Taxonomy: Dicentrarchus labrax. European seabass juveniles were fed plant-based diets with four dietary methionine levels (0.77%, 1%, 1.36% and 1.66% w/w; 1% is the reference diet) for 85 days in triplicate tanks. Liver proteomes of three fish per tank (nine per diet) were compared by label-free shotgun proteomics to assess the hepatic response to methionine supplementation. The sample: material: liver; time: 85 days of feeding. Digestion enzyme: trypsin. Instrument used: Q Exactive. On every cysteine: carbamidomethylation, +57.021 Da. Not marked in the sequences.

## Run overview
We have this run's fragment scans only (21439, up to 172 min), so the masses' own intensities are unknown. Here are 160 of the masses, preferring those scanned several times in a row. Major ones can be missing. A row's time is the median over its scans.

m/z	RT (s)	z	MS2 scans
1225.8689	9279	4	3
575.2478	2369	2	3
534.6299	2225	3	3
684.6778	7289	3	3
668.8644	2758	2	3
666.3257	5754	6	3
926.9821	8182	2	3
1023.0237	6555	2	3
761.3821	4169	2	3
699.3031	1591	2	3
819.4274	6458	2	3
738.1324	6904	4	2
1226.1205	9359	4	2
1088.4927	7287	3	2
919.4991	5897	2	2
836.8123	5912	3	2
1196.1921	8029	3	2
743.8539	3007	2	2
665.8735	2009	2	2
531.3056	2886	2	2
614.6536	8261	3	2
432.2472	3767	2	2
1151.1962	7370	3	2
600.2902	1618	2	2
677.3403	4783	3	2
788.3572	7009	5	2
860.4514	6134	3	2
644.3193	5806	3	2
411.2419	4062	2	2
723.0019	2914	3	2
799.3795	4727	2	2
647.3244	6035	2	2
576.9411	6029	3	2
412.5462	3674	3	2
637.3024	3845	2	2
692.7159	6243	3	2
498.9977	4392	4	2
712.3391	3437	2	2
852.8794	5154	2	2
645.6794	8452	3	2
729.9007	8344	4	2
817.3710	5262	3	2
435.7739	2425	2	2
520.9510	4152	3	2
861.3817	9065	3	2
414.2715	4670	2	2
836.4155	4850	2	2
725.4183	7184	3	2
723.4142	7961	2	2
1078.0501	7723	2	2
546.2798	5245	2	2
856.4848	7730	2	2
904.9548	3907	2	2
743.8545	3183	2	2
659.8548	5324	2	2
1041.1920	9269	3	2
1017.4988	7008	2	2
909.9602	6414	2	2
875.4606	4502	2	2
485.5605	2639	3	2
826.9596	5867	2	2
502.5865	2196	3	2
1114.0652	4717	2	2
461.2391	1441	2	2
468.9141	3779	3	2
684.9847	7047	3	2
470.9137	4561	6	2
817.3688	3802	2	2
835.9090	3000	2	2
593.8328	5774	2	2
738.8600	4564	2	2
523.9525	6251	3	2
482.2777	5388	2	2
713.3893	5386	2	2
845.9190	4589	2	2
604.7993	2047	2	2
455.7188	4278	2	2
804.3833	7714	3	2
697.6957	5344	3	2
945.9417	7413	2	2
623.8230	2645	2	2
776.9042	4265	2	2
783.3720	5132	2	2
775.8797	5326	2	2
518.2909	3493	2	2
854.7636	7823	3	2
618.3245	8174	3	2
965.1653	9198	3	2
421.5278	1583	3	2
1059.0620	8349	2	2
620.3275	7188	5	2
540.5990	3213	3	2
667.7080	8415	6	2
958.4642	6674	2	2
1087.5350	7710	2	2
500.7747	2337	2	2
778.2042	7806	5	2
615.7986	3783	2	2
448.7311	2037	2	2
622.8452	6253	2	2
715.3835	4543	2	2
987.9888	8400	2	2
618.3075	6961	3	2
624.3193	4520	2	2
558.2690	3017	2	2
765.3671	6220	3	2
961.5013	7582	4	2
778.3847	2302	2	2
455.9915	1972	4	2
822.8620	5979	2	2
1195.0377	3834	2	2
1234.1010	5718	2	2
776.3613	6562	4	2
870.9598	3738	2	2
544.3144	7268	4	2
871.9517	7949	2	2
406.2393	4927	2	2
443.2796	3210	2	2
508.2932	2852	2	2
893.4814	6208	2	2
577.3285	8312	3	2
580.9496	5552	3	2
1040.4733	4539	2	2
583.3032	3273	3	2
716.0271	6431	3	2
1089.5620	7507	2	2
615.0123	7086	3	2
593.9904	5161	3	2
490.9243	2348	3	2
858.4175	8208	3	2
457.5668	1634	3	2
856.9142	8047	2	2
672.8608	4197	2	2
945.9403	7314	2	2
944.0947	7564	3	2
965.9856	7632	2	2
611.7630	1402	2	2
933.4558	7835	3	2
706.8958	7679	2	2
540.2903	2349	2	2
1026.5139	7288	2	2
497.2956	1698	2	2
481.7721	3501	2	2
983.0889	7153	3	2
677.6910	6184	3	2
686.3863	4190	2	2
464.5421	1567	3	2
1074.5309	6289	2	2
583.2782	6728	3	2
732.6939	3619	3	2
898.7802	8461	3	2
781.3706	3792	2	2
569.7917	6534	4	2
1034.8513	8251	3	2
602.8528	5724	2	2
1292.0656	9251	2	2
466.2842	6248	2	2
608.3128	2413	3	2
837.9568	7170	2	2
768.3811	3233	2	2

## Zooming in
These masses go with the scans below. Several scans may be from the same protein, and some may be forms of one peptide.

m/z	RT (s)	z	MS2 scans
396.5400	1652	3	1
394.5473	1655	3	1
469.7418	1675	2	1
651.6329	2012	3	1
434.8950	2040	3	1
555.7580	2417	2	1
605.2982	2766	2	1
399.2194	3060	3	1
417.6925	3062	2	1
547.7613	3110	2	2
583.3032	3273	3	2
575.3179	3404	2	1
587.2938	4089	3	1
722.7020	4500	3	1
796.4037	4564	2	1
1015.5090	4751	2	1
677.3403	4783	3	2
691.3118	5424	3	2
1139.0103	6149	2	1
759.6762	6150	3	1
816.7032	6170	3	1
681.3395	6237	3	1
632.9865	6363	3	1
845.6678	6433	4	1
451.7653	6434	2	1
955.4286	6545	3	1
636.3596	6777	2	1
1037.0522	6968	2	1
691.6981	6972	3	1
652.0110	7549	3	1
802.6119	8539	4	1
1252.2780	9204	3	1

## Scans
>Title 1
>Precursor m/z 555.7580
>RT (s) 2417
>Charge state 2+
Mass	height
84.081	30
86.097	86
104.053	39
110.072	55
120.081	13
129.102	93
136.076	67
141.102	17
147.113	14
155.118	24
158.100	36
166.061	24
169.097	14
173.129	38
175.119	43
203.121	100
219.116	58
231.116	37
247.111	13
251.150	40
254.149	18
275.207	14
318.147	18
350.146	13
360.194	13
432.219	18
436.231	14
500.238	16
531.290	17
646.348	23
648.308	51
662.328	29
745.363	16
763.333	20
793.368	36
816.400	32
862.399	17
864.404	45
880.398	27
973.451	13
Assignment: M(ox)VAMMVQER
ID confidence: very strong, 99%
What each peak is: 104.053 imm(M) | 175.119 y1 | 219.116 a2 | 247.111 b2 | 254.149 b3-CH4SO | 318.147 b3 | 432.219 y3 | 531.290 y4 | 662.328 y5 | 793.368 y6 | 864.404 y7

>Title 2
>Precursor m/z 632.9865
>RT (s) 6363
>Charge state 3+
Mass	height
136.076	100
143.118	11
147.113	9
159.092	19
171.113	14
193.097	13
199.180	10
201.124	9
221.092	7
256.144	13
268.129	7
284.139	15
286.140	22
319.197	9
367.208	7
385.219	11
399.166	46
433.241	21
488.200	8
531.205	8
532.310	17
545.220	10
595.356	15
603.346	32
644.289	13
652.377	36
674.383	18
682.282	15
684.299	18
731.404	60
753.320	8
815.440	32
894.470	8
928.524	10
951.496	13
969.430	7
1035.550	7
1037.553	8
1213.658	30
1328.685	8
Assignment: IGDPWDPSTLYGPLHTK
ID confidence: very strong, 99%
What each peak is: 136.076 imm(Y) | 143.118 a2 | 147.113 y1 | 159.092 imm(W) | 171.113 b2 | 193.097 int(YG-CO) | 221.092 int(YG) | 256.144 int(PW-CO) | 268.129 b3-H2O | 284.139 int(PW) | 286.140 b3 | 367.208 y3-H2O | 385.219 y3 | 399.166 int(DPW) | 595.356 y5 | 652.377 y6 | 684.299 b6 | 815.440 y7 | 928.524 y8 | 969.430 b9 | 1213.658 y11 | 1328.685 y12

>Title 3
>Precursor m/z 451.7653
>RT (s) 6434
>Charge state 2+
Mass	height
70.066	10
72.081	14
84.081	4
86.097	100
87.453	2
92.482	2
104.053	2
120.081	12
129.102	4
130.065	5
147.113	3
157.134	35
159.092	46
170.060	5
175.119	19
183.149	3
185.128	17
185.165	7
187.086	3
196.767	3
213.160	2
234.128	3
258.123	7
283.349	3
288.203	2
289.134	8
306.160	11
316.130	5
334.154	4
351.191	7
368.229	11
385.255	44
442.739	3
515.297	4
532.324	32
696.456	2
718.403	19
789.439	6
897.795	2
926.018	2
Assignment: LAWFPIR
ID confidence: very strong, 99%
What each peak is: 70.066 imm(P) | 86.097 imm(L/I) | 120.081 imm(F) | 157.134 a2 | 159.092 imm(W) | 175.119 y1 | 185.128 b2 | 258.123 int(AW) | 288.203 y2 | 306.160 int(WF-CO) | 334.154 int(WF) | 351.191 y5-NH3++ | 368.229 y3-NH3 | 385.255 y3 | 515.297 y4-NH3 | 532.324 y4 | 718.403 y5 | 789.439 y6

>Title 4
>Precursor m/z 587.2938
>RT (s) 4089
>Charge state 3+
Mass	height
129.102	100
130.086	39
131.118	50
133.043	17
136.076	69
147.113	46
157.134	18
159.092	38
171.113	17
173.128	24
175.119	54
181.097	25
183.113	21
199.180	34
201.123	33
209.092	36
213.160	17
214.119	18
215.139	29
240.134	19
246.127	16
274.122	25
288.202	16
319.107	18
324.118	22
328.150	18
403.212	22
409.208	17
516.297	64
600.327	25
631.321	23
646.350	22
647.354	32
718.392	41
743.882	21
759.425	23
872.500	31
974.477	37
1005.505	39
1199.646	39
Assignment: LCGTEPTELKDLPMR
ID confidence: very strong, 99%
What each peak is: 133.043 imm(C(cam)) | 175.119 y1 | 246.127 a2 | 274.122 b2 | 319.107 int(CGT) | 328.150 int(TEP) | 403.212 y3 | 516.297 y4 | 600.327 y10++ | 631.321 y5 | 743.882 y13++ | 759.425 y6 | 872.500 y7 | 1199.646 y10

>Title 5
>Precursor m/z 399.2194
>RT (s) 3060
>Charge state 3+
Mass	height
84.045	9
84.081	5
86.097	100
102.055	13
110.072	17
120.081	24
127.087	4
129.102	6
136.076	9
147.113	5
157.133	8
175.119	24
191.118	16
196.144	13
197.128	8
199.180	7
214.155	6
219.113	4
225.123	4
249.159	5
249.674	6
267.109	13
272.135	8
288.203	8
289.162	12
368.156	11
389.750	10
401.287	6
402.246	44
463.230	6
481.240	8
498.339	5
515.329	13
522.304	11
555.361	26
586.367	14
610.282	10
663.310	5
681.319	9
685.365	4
Assignment: HETLEAIINR
ID confidence: very strong, 99%
What each peak is: 84.045 imm(E-H2O) | 86.097 imm(L/I) | 102.055 imm(E) | 110.072 imm(H) | 175.119 y1 | 267.109 b2 | 272.135 y2-NH3 | 289.162 y2 | 368.156 b3 | 402.246 y3 | 463.230 b4-H2O | 481.240 b4 | 515.329 y4 | 586.367 y5 | 610.282 b5 | 663.310 b6-H2O | 681.319 b6

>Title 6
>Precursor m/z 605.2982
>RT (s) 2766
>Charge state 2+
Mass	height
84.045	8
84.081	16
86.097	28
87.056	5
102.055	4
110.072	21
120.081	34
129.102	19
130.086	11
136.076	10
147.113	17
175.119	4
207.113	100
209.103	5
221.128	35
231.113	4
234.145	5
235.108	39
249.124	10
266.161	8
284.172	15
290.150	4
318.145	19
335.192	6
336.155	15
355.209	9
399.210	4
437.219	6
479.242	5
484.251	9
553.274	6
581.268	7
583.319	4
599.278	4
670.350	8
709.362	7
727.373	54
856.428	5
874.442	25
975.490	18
Assignment: SFTFGSVEAHK
ID confidence: very strong, 99%
What each peak is: 84.045 imm(E-H2O) | 84.081 imm(K-NH3) | 102.055 imm(E) | 110.072 imm(H) | 120.081 imm(F) | 129.102 y1-H2O | 130.086 y1-NH3 | 147.113 y1 | 207.113 a2 | 209.103 int(AH) | 221.128 int(FT-CO) | 231.113 int(FT-H2O) | 235.108 b2 | 249.124 int(FT) | 266.161 y2-H2O | 284.172 y2 | 318.145 b3-H2O | 336.155 b3 | 355.209 y3 | 479.242 y9-H2O++ | 484.251 y4 | 553.274 y10-NH3++ | 583.319 y5 | 670.350 y6 | 709.362 y7-H2O | 727.373 y7 | 856.428 y8-H2O | 874.442 y8 | 975.490 y9

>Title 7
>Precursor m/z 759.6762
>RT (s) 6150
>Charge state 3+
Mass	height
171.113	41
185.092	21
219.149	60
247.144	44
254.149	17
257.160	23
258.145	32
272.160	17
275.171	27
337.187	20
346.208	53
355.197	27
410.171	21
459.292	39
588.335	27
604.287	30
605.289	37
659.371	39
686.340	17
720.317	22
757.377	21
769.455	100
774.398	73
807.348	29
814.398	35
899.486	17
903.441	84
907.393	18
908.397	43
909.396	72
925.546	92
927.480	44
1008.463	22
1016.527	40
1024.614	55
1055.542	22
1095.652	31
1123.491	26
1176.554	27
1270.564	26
Assignment: GITTYFSGNCCLEDAELAQK
ID confidence: very strong, 99%
What each peak is: 171.113 b2 | 254.149 b3-H2O | 257.160 y2-H2O | 258.145 y2-NH3 | 272.160 b3 | 275.171 y2 | 346.208 y3 | 355.197 b4-H2O | 459.292 y4 | 588.335 y5 | 659.371 y6 | 757.377 y7-NH3 | 774.398 y7 | 903.441 y8 | 1016.527 y9 | 1176.554 y10

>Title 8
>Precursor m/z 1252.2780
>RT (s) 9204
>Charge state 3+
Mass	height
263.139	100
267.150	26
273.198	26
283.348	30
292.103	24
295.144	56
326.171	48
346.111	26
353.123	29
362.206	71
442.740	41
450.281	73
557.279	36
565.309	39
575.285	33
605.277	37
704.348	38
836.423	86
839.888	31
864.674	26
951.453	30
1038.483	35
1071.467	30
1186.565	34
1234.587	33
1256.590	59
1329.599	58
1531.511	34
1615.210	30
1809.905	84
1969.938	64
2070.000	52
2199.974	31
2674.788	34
Assignment: YVVFFFYPLDFTFVCPTEIIAFSDAAEDFRK
ID confidence: strong, 90%
What each peak is: 263.139 b2 | 267.150 int(FF-CO) | 295.144 int(FF) | 326.171 int(PLD) | 362.206 b3 | 450.281 y3 | 565.309 y4 | 605.277 int(FFFY) | 836.423 y7 | 951.453 y8 | 1038.483 y9 | 1256.590 y11 | 1809.905 y16 | 1969.938 y17

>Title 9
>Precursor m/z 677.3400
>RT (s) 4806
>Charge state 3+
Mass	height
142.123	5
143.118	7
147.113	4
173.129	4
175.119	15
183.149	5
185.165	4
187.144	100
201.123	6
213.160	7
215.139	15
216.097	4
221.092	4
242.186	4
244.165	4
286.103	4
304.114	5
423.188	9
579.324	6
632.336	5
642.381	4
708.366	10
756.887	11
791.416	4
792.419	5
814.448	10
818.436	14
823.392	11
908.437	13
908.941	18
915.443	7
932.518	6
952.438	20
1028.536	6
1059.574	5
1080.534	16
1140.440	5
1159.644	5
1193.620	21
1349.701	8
Assignment: TISTDYGVLKEDEGIAYR
ID confidence: very strong, 99%
What each peak is: 173.129 int(IS-CO) | 175.119 y1 | 185.165 int(VL-CO) | 187.144 a2 | 201.123 int(IS) | 213.160 int(VL) | 215.139 b2 | 221.092 int(YG) | 242.186 int(LK) | 286.103 int(STD-H2O) | 304.114 int(STD) | 579.324 y5 | 708.366 y6 | 756.887 y13++ | 823.392 y7 | 908.437 y16++ | 908.941 y16++ isotope | 952.438 y8 | 1080.534 y9 | 1193.620 y10 | 1349.701 y12

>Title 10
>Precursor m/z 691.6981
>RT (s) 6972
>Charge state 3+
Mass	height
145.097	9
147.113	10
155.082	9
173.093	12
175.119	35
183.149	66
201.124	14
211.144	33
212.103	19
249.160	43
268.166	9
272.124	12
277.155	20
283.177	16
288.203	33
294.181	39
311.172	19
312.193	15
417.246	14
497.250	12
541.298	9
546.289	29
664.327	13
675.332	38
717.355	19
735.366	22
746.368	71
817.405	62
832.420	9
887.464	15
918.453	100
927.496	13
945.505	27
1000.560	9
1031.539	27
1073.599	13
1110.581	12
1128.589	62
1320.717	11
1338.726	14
Assignment: YLTSQAAPLPLTAAEEELR
ID confidence: very strong, 99%
What each peak is: 145.097 int(TA-CO) | 155.082 int(TA-H2O) | 173.093 int(TA) | 175.119 y1 | 183.149 int(PL-CO) | 211.144 int(PL) | 249.160 a2 | 272.124 int(AAE) | 277.155 b2 | 288.203 y2 | 294.181 int(PLT-H2O) | 312.193 int(PLT) | 417.246 y3 | 546.289 y4 | 664.327 b6 | 675.332 y5 | 717.355 b7-H2O | 735.366 b7 | 746.368 y6 | 817.405 y7 | 832.420 b8 | 918.453 y8 | 927.496 b9-H2O | 945.505 b9 | 1031.539 y9 | 1110.581 y10-H2O | 1128.589 y10 | 1320.717 y12-H2O | 1338.726 y12

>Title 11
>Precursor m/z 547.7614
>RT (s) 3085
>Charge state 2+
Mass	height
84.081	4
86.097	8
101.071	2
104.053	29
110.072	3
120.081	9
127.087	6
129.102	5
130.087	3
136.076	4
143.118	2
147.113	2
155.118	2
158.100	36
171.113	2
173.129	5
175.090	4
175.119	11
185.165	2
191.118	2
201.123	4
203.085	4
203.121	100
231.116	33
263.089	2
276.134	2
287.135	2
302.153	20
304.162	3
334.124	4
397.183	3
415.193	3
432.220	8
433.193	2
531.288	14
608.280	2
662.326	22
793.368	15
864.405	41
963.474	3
Relative to scan 1, this peptide measures about 15.99 Da lighter. Shared peaks include scan 1's y1, y3, y4, y5, y6 and y7. Moved by the same mass: that scan's b2 to 231.116, b3 to 302.153.
Assignment: MVAMMVQER
ID confidence: very strong, 99%
What each peak is: 101.071 imm(Q) | 104.053 imm(M) | 143.118 int(VA-CO) | 171.113 int(VA) | 175.090 int(AM-CO) | 175.119 y1 | 203.085 int(AM) | 203.121 a2 | 231.116 b2 | 263.089 int(MM) | 287.135 y2-NH3 | 302.153 b3 | 304.162 y2 | 334.124 int(AMM) | 415.193 y3-NH3 | 432.220 y3 | 433.193 b4 | 531.288 y4 | 662.326 y5 | 793.368 y6 | 864.405 y7 | 963.474 y8

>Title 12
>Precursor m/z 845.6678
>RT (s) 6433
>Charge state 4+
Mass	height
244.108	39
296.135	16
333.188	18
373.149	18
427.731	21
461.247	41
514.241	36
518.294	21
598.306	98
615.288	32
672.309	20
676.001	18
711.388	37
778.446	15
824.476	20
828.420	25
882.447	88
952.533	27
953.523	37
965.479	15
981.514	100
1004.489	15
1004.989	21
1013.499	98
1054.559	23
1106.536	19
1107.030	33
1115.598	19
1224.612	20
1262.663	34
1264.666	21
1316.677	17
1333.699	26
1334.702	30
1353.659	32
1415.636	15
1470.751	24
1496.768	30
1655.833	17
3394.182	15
Assignment: no reliable match

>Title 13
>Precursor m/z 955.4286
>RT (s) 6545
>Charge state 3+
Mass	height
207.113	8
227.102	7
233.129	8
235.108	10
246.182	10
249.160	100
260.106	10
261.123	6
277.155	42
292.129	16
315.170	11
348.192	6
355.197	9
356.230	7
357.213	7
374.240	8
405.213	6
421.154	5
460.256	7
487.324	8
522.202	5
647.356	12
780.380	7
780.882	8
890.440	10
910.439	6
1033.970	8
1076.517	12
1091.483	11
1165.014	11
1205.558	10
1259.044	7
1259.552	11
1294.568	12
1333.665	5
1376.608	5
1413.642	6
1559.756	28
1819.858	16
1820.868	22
Assignment: IYAGMFDSCPYPEKEWNECLQVK
ID confidence: very strong, 99%
What each peak is: 207.113 int(YA-CO) | 227.102 int(PE) | 233.129 int(PY-CO) | 235.108 int(YA) | 246.182 y2 | 249.160 a2 | 260.106 int(AGM) | 261.123 int(PY) | 277.155 b2 | 292.129 int(YAG) | 348.192 b3 | 355.197 int(PEK) | 356.230 y3-H2O | 357.213 y3-NH3 | 374.240 y3 | 405.213 b4 | 421.154 int(CPY) | 487.324 y4 | 647.356 y5 | 780.380 y12++ | 780.882 y12++ isotope | 890.440 y7 | 910.439 y14++ | 1033.970 y16++ | 1076.517 y8 | 1091.483 y17++ | 1165.014 y18++ | 1205.558 y9 | 1259.044 y20++ | 1259.552 y20++ isotope | 1294.568 y21++ | 1333.665 y10 | 1559.756 y12 | 1819.858 y14 | 1820.868 y14 isotope

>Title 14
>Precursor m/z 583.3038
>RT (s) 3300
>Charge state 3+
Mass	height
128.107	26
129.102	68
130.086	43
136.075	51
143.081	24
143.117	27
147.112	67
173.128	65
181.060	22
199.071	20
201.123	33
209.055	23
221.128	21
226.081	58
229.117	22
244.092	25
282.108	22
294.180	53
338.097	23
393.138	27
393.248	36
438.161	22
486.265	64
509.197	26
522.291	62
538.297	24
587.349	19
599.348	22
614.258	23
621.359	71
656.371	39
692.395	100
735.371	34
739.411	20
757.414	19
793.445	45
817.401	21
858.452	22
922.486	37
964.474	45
Assignment: RSIELGTQQCDSILK
ID confidence: strong, 90%
What each peak is: 129.102 y1-H2O | 130.086 y1-NH3 | 147.112 y1 | 486.265 b4 | 599.348 b5 | 656.371 b6 | 735.371 y6 | 739.411 b7-H2O | 757.414 b7

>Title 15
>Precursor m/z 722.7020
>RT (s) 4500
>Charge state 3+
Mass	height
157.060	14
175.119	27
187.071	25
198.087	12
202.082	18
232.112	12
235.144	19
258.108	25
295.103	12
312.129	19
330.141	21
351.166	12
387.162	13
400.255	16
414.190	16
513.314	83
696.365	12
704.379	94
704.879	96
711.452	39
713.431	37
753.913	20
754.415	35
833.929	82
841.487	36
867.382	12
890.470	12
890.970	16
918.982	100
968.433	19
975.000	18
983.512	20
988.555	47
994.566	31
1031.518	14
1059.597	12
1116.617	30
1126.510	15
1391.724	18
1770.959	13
Assignment: NSQGLCVPCRPGEPGLLVGR
ID confidence: strong, 90%
What each peak is: 175.119 y1 | 187.071 int(GE) | 202.082 b2 | 312.129 b3-H2O | 330.141 b3 | 387.162 b4 | 414.190 int(PCR) | 704.379 y13++ | 704.879 y13++ isotope | 711.452 y7 | 753.913 y14++ | 754.415 y14++ isotope | 833.929 y15++ | 890.470 y16++ | 890.970 y16++ isotope | 918.982 y17++ | 994.566 y10

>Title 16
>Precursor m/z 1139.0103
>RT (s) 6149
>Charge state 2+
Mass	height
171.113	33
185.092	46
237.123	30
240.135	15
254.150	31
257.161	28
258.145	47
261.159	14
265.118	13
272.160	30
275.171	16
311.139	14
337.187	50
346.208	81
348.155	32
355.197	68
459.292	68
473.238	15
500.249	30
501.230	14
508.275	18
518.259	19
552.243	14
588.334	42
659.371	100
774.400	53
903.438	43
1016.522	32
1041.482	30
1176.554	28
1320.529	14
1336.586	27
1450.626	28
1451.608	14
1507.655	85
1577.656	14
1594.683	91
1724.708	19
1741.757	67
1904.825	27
Same neutral mass as scan 7, in a different charge state and at about the same time. The peaks in common include scan 7's y3, y4, y5, y6, y7, y8, y9 and y10.
Assignment: GITTYFSGNCCLEDAELAQK
ID confidence: very strong, 99%
What each peak is: 171.113 b2 | 237.123 int(TY-CO) | 254.150 b3-H2O | 257.161 y2-H2O | 258.145 y2-NH3 | 265.118 int(TY) | 272.160 b3 | 275.171 y2 | 311.139 int(YF) | 346.208 y3 | 355.197 b4-H2O | 459.292 y4 | 518.259 b5-H2O | 588.334 y5 | 659.371 y6 | 774.400 y7 | 903.438 y8 | 1016.522 y9 | 1176.554 y10 | 1336.586 y11 | 1450.626 y12 | 1507.655 y13 | 1577.656 y14-NH3 | 1594.683 y14 | 1741.757 y15 | 1904.825 y16

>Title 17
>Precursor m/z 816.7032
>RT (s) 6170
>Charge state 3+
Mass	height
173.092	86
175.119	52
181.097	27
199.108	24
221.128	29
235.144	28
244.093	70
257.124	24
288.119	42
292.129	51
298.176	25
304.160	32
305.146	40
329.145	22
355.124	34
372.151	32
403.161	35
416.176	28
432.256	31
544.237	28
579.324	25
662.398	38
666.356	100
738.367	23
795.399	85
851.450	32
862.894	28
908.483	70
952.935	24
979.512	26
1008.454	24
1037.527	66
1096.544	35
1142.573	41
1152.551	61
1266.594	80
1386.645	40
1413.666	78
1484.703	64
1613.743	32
Assignment: TADQQYQEAFNDELESFKER
ID confidence: very strong, 99%
What each peak is: 173.092 b2 | 175.119 y1 | 244.093 int(DQ) | 257.124 int(QQ) | 288.119 b3 | 292.129 int(QY) | 304.160 y2 | 329.145 int(QEA) | 372.151 int(DQQ) | 416.176 b4 | 432.256 y3 | 544.237 b5 | 579.324 y4 | 666.356 y5 | 795.399 y6 | 862.894 y14-NH3++ | 908.483 y7 | 952.935 y15++ | 1008.454 y16-NH3++ | 1037.527 y8 | 1152.551 y9 | 1266.594 y10 | 1413.666 y11 | 1484.703 y12 | 1613.743 y13

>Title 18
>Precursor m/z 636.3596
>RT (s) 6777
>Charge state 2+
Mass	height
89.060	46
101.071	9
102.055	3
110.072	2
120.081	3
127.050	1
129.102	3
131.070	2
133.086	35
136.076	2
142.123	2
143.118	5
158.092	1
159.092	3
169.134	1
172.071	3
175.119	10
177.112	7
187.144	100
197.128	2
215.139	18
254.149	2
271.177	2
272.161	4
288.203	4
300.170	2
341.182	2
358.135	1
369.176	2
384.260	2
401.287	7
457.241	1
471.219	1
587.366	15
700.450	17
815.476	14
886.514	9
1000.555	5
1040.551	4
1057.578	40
Assignment: TLGNADIWLIR
ID confidence: very strong, 99%
What each peak is: 158.092 y1-NH3 | 159.092 imm(W) | 172.071 int(GN) | 175.119 y1 | 187.144 a2 | 197.128 b2-H2O | 215.139 b2 | 254.149 b3-H2O | 271.177 y2-NH3 | 272.161 b3 | 288.203 y2 | 300.170 int(IW) | 358.135 int(GNAD) | 369.176 b4-NH3 | 384.260 y3-NH3 | 401.287 y3 | 457.241 b5 | 587.366 y4 | 700.450 y5 | 815.476 y6 | 886.514 y7 | 1000.555 y8 | 1040.551 y9-NH3 | 1057.578 y9

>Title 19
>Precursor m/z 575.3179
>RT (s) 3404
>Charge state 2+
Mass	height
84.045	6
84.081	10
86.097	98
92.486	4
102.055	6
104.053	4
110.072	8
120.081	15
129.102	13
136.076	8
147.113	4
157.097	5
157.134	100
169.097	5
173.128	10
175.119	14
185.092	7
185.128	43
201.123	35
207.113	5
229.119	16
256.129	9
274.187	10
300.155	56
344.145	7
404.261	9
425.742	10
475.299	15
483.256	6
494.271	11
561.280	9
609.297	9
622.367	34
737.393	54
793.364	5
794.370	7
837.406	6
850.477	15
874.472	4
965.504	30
Assignment: ALDIDFATRK
ID confidence: very strong, 99%
What each peak is: 84.081 imm(K-NH3) | 86.097 imm(L/I) | 120.081 imm(F) | 129.102 y1-H2O | 147.113 y1 | 157.134 a2 | 185.128 b2 | 201.123 int(LD-CO) | 229.119 int(LD) | 300.155 b3 | 344.145 int(DID) | 404.261 y3 | 425.742 y7++ | 475.299 y4 | 483.256 y8++ | 622.367 y5 | 737.393 y6 | 850.477 y7 | 965.504 y8

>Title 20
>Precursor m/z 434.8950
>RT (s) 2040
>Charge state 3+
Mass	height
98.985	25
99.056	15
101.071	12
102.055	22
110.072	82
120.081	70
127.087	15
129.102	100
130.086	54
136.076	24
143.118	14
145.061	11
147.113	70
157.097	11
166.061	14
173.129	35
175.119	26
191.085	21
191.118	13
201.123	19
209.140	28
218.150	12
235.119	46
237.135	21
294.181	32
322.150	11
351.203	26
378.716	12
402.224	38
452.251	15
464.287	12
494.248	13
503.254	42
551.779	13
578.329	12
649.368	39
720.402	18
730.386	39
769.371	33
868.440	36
Assignment: ISPHVDTTGTFK
ID confidence: very strong, 99%
What each peak is: 110.072 imm(H) | 120.081 imm(F) | 129.102 y1-H2O | 130.086 y1-NH3 | 147.113 y1 | 173.129 a2 | 201.123 b2 | 209.140 int(HV-CO) | 235.119 int(PH) | 237.135 int(HV) | 294.181 y2 | 322.150 int(SPH) | 452.251 y4 | 494.248 y9-H2O++ | 503.254 y9++ | 551.779 y10++ | 769.371 y7 | 868.440 y8

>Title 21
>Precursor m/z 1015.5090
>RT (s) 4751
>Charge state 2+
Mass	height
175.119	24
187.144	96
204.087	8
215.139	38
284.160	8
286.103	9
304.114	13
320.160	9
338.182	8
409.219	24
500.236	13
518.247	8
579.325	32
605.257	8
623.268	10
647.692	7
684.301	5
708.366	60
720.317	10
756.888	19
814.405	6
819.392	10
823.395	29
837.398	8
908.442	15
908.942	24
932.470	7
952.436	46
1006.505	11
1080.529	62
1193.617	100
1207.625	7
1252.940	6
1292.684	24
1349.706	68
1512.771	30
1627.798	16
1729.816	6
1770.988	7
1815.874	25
The same neutral mass as scan 9, in a different charge state. Shared peaks include scan 9's y6, y7, y8, y9, y10, y12, y13++ and y16++.
Assignment: TISTDYGVLKEDEGIAYR
ID confidence: very strong, 99%
What each peak is: 175.119 y1 | 187.144 a2 | 215.139 b2 | 284.160 b3-H2O | 286.103 int(STD-H2O) | 304.114 int(STD) | 320.160 int(YGV) | 338.182 y2 | 409.219 y3 | 500.236 b5-H2O | 518.247 b5 | 579.325 y5 | 708.366 y6 | 720.317 b7-H2O | 756.888 y13++ | 814.405 y14++ | 819.392 b8-H2O | 823.395 y7 | 837.398 b8 | 908.442 y16++ | 908.942 y16++ isotope | 932.470 b9-H2O | 952.436 y8 | 1006.505 parent-H2O++ | 1080.529 y9 | 1193.617 y10 | 1207.625 b11 | 1292.684 y11 | 1349.706 y12 | 1512.771 y13 | 1627.798 y14 | 1815.874 y16

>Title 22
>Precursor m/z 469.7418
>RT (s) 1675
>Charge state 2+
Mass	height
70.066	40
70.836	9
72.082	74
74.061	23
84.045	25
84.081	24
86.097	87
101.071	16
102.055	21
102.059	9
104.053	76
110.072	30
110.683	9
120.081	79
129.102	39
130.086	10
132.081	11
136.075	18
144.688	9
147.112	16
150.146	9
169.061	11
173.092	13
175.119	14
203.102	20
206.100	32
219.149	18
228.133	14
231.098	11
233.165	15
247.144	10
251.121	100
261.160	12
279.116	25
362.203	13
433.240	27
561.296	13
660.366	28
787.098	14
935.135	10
Assignment: MFVQANTK
ID confidence: very strong, 99%
What each peak is: 72.082 imm(V) | 74.061 imm(T) | 84.045 imm(Q-NH3) | 84.081 imm(K-NH3) | 101.071 imm(Q) | 104.053 imm(M) | 120.081 imm(F) | 129.102 y1-H2O | 130.086 y1-NH3 | 147.112 y1 | 219.149 int(FV-CO) | 228.133 int(VQ) | 247.144 int(FV) | 251.121 a2 | 279.116 b2 | 362.203 y3 | 433.240 y4 | 561.296 y5 | 660.366 y6

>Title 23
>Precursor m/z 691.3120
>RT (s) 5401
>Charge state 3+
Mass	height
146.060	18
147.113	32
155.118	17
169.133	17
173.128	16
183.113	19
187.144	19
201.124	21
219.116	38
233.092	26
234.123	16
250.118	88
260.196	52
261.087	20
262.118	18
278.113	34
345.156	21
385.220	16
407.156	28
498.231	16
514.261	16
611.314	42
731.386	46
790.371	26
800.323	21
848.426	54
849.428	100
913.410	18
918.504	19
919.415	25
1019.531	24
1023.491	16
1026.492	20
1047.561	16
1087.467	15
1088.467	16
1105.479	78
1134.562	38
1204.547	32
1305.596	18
Assignment: NYEVNFTVGEEFEEHTK
ID confidence: very strong, 99%
What each peak is: 147.113 y1 | 250.118 a2 | 261.087 b2-NH3 | 278.113 b2 | 385.220 y3 | 407.156 b3 | 514.261 y4 | 790.371 y6 | 919.415 y7 | 1087.467 y9-H2O | 1088.467 y9-H2O isotope | 1105.479 y9 | 1204.547 y10 | 1305.596 y11

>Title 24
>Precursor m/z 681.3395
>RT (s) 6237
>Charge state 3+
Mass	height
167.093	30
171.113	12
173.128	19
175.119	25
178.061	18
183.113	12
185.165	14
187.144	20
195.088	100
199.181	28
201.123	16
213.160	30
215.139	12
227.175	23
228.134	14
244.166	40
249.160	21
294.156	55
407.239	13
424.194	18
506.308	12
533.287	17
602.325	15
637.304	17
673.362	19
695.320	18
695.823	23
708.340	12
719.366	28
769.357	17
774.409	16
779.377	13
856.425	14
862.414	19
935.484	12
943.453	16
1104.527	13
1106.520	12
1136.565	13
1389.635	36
Assignment: GHVLVFPGEYSHWLNMR
ID confidence: very strong, 99%
What each peak is: 167.093 a2 | 175.119 y1 | 185.165 int(VL-CO) | 195.088 b2 | 213.160 int(VL) | 228.134 int(LN) | 294.156 b3 | 407.239 b4 | 506.308 b5 | 533.287 y4 | 695.320 y11++ | 695.823 y11++ isotope | 719.366 y5 | 856.425 y6 | 943.453 y7 | 1106.520 y8 | 1389.635 y11

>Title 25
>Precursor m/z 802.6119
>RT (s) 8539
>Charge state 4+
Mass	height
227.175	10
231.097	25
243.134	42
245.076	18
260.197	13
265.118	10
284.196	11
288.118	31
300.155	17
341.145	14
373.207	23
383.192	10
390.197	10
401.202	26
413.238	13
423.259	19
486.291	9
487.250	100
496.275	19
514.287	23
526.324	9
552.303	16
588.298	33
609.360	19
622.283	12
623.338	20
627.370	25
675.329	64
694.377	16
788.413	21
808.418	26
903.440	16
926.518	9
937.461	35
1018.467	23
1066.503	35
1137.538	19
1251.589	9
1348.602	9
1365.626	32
Assignment: LEYTEALAMLHEAGVEMGDEDDLSTPNEK
ID confidence: strong, 90%
What each peak is: 243.134 b2 | 341.145 int(PNE) | 390.197 y3 | 487.250 y4 | 588.298 y5 | 675.329 y6 | 788.413 y7 | 903.440 y8 | 1018.467 y9

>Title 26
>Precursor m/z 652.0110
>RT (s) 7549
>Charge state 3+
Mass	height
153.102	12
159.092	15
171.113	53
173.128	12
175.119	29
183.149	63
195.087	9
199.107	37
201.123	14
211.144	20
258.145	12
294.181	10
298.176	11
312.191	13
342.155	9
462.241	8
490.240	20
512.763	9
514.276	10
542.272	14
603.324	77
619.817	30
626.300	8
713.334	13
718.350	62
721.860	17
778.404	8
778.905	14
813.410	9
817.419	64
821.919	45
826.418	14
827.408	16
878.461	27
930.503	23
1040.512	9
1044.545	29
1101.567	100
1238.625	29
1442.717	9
Assignment: TPLSLGFHGNIVDLWER
ID confidence: very strong, 99%
What each peak is: 159.092 imm(W) | 171.113 a2 | 173.128 int(LS-CO) | 175.119 y1 | 183.149 int(PL-CO) | 195.087 int(HG) | 199.107 b2 | 201.123 int(LS) | 211.144 int(PL) | 258.145 int(SLG) | 294.181 b3-H2O | 298.176 int(PLS) | 312.191 b3 | 342.155 int(GFH) | 490.240 y3 | 512.763 b10++ | 603.324 y4 | 619.817 y10++ | 718.350 y5 | 721.860 y12++ | 778.404 y13++ | 778.905 y13++ isotope | 813.410 y14-NH3++ | 817.419 y6 | 821.919 y14++ | 878.461 y15++ | 930.503 y7 | 1044.545 y8 | 1101.567 y9 | 1238.625 y10 | 1442.717 y12

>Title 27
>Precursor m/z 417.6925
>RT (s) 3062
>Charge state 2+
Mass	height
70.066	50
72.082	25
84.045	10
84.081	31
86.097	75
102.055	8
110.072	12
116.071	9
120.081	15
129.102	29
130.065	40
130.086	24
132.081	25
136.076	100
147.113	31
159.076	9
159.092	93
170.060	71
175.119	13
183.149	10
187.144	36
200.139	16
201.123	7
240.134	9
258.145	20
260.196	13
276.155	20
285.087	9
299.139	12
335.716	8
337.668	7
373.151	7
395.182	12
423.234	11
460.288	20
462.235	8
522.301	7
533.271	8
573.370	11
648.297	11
Assignment: no peptide assigned

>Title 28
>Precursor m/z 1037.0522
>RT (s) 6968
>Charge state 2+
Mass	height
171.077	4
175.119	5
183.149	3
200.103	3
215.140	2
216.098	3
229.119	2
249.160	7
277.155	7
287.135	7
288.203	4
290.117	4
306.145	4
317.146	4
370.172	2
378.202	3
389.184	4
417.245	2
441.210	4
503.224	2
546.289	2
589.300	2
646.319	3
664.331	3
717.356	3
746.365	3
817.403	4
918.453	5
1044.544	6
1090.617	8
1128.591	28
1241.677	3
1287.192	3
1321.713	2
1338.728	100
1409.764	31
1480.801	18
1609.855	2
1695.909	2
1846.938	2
The same neutral mass as scan 10, in a different charge state and at about the same time. Shared peaks include that scan's y2, y3, y4, y6, y7, y8, y10 and y12.
Assignment: YLTSQAAPLPLTAAEEELR
ID confidence: strong, 90%
What each peak is: 175.119 y1 | 200.103 int(QA) | 215.140 int(LT) | 216.098 int(SQ) | 249.160 a2 | 277.155 b2 | 287.135 int(SQA) | 288.203 y2 | 317.146 int(TSQ) | 378.202 b3 | 417.245 y3 | 546.289 y4 | 646.319 b6-H2O | 664.331 b6 | 717.356 b7-H2O | 746.365 y6 | 817.403 y7 | 918.453 y8 | 1128.591 y10 | 1241.677 y11 | 1321.713 y12-NH3 | 1338.728 y12 | 1409.764 y13 | 1480.801 y14

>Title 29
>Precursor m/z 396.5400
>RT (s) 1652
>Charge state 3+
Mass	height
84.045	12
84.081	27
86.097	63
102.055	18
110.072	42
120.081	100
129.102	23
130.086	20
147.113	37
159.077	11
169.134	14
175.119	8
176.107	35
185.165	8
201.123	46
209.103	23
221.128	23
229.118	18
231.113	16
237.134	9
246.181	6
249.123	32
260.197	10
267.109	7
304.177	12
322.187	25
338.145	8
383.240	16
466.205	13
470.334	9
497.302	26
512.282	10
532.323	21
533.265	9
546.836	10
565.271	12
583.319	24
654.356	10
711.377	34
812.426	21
Assignment: VEFTGAAEHVK
ID confidence: very strong, 99%
What each peak is: 84.045 imm(E-H2O) | 84.081 imm(K-NH3) | 102.055 imm(E) | 110.072 imm(H) | 120.081 imm(F) | 129.102 y1-H2O | 130.086 y1-NH3 | 147.113 y1 | 159.077 int(TG) | 201.123 a2 | 221.128 int(FT-CO) | 229.118 b2 | 231.113 int(FT-H2O) | 237.134 int(HV) | 246.181 y2 | 249.123 int(FT) | 267.109 int(EH) | 338.145 int(AEH) | 383.240 y3 | 512.282 y4 | 583.319 y5 | 654.356 y6 | 711.377 y7 | 812.426 y8

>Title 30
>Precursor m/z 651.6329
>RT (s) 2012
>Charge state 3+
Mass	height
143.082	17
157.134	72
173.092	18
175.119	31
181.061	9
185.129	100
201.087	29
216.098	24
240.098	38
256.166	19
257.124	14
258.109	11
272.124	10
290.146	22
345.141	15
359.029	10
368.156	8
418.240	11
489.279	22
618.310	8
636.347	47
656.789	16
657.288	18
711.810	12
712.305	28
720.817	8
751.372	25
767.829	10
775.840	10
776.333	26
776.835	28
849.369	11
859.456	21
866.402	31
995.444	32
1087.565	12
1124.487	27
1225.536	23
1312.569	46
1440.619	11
Assignment: LAAEQQSTEEDDFAKDR
ID confidence: very strong, 99%
What each peak is: 143.082 int(AA) | 157.134 a2 | 173.092 int(AE-CO) | 175.119 y1 | 185.129 b2 | 201.087 int(AE) | 216.098 int(QS) | 240.098 int(EQ-H2O) | 256.166 b3 | 257.124 int(QQ) | 258.109 int(EQ) | 272.124 int(AAE) | 290.146 y2 | 418.240 y3 | 489.279 y4 | 636.347 y5 | 656.789 y11++ | 657.288 y11++ isotope | 711.810 y12-H2O++ | 712.305 y12-NH3++ | 720.817 y12++ | 751.372 y6 | 775.840 y13-H2O++ | 776.333 y13-NH3++ | 776.835 y13-NH3++ isotope | 849.369 y14++ | 866.402 y7 | 995.444 y8 | 1124.487 y9 | 1225.536 y10 | 1312.569 y11 | 1440.619 y12

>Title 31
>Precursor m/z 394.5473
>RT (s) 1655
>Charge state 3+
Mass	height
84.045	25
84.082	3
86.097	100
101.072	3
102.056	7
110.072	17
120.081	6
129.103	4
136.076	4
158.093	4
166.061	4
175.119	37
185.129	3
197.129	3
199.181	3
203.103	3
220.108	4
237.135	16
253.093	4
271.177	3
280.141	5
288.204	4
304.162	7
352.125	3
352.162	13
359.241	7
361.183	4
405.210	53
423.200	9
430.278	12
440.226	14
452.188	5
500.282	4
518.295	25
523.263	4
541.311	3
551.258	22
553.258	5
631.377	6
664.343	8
Assignment: VHDAQLLTER
ID confidence: very strong, 99%
What each peak is: 84.045 imm(E-H2O) | 86.097 imm(L/I) | 101.072 imm(Q) | 102.056 imm(E) | 110.072 imm(H) | 158.093 y1-NH3 | 175.119 y1 | 237.135 b2 | 253.093 int(HD) | 304.162 y2 | 352.162 b3 | 405.210 y3 | 423.200 b4 | 452.188 int(HDAQ) | 500.282 y4-H2O | 518.295 y4 | 523.263 a5 | 551.258 b5 | 631.377 y5 | 664.343 b6
Probably co-isolated: AAHLCAEAALR (3+, m/z 394.87): 280.141 b3 | 288.204 y2 | 359.241 y3 | 430.278 y4 | 553.258 b5

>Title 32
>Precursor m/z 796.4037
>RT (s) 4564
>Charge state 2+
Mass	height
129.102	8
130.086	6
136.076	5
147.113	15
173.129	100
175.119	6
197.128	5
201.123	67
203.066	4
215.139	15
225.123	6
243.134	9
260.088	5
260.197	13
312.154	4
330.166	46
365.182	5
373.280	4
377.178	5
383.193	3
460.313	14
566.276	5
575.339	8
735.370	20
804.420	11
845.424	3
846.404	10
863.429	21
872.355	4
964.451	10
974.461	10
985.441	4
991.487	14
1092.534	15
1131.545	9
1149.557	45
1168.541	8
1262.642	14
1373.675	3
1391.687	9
Relative to scan 14, this peptide measures about 156.10 Da lighter. Shared peaks include that scan's y1 and y6. Shifted by that mass: scan 14's b4 to 330.166 (b3 here).
Assignment: SIELGTQQCDSILK
ID confidence: very strong, 99%
What each peak is: 129.102 y1-H2O | 130.086 y1-NH3 | 147.113 y1 | 173.129 a2 | 201.123 b2 | 203.066 int(DS) | 215.139 int(IE-CO) | 225.123 int(IE-H2O) | 243.134 int(IE) | 260.197 y2 | 312.154 b3-H2O | 330.166 b3 | 373.280 y3 | 460.313 y4 | 566.276 y10-H2O++ | 575.339 y5 | 735.370 y6 | 845.424 y7-H2O | 846.404 y7-NH3 | 863.429 y7 | 974.461 y8-NH3 | 991.487 y8 | 1092.534 y9 | 1131.545 y10-H2O | 1149.557 y10 | 1262.642 y11 | 1373.675 y12-H2O | 1391.687 y12

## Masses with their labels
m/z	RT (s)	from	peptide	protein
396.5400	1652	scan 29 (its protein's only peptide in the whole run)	VEFTGAAEHVK	QCR2 (rests on one peptide)
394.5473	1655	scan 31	VHDAQLLTER	dars1
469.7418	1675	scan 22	MFVQANTK	dpp3
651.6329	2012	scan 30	LAAEQQSTEEDDFAKDR	dars1
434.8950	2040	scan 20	ISPHVDTTGTFK	Arachidonate--CoA ligase (A0A8C4GS35)
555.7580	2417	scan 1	M(ox)VAMMVQER	aldh7a1
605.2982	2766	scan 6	SFTFGSVEAHK	dpp3
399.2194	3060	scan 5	HETLEAIINR	prkag1
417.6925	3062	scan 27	no label	-
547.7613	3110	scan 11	MVAMMVQER	aldh7a1
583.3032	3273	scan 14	RSIELGTQQCDSILK	UDP-glucuronosyltransferase (A0A8C4IFW2)
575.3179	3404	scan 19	ALDIDFATRK	RBP2
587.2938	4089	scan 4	LCGTEPTELKDLPMR	twf1a
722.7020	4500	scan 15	NSQGLCVPCRPGEPGLLVGR	Arachidonate--CoA ligase (A0A8C4GS35)
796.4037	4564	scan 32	SIELGTQQCDSILK	UDP-glucuronosyltransferase (A0A8C4IFW2)
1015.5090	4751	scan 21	TISTDYGVLKEDEGIAYR	thioredoxin-dependent peroxiredoxin (A0A8J9S2M9)
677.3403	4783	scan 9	TISTDYGVLKEDEGIAYR	thioredoxin-dependent peroxiredoxin (A0A8J9S2M9)
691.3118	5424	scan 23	NYEVNFTVGEEFEEHTK	RBP2
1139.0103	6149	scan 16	GITTYFSGNCCLEDAELAQK	dpp3
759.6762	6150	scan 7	GITTYFSGNCCLEDAELAQK	dpp3
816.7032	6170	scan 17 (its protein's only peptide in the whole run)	TADQQYQEAFNDELESFKER	Hsp90 co-chaperone Cdc37 (A0A8C4HT40) (rests on one peptide)
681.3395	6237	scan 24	GHVLVFPGEYSHWLNMR	UDP-glucuronosyltransferase (A0A8C4IFW2)
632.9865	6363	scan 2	IGDPWDPSTLYGPLHTK	aldh7a1
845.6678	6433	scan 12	no label	-
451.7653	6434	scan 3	LAWFPIR	dysf
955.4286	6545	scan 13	IYAGMFDSCPYPEKEWNECLQVK	Si:ch211-93g23.2 (A0A8C4IUB3)
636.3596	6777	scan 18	TLGNADIWLIR	UDP-glucuronosyltransferase (A0A8C4IFW2)
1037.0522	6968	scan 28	YLTSQAAPLPLTAAEEELR	twf1a
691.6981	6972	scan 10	YLTSQAAPLPLTAAEEELR	twf1a
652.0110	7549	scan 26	TPLSLGFHGNIVDLWER	Urocanate hydratase (A0A8C4FDF0)
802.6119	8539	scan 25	LEYTEALAMLHEAGVEMGDEDDLSTPNEK	dars1
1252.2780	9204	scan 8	YVVFFFYPLDFTFVCPTEIIAFSDAAEDFRK	thioredoxin-dependent peroxiredoxin (A0A8J9S2M9)

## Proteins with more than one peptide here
- Scans 1, 2 and 11: 2 peptides of Alpha-aminoadipic semialdehyde dehydrogenase (aldh7a1, A0A8P4GDB5). These scans cover residues 284-292 and 362-378 of its 542 residues.
- Scans 4, 10 and 28: 2 peptides of Twinfilin-1 (twf1a, A0A8C4GWN9). These scans cover residues 138-156 and 215-229 of its 350 residues.
- Scans 6, 7, 16 and 22: 3 peptides of Dipeptidyl peptidase 3 (dpp3, A0A8C4DG59). These scans cover residues 226-245, 342-352 and 729-736 of its 785 residues.
- Scans 8, 9 and 21: 2 peptides of thioredoxin-dependent peroxiredoxin (A0A8J9S2M9). These scans cover residues 38-68 and 111-128 of its 198 residues.
- Scans 14, 18, 24 and 32: 4 peptides of UDP-glucuronosyltransferase (A0A8C4IFW2). These scans cover residues 20-36, 118-132 and 249-259 of its 529 residues.
- Scans 15 and 20: 2 peptides of Arachidonate--CoA ligase (A0A8C4GS35). These scans cover residues 439-458 and 594-605 of its 653 residues.
- Scans 19 and 23: 2 peptides of Cellular retinoic acid-binding protein 1 (RBP2, A0A8P4K162). These scans cover residues 23-32 and 60-76 of its 135 residues.
- Scans 25, 30 and 31: 3 peptides of Aspartate--tRNA ligase, cytoplasmic (dars1, A0A8C4I1I2). These scans cover residues 42-58, 376-404 and 462-471 of its 531 residues.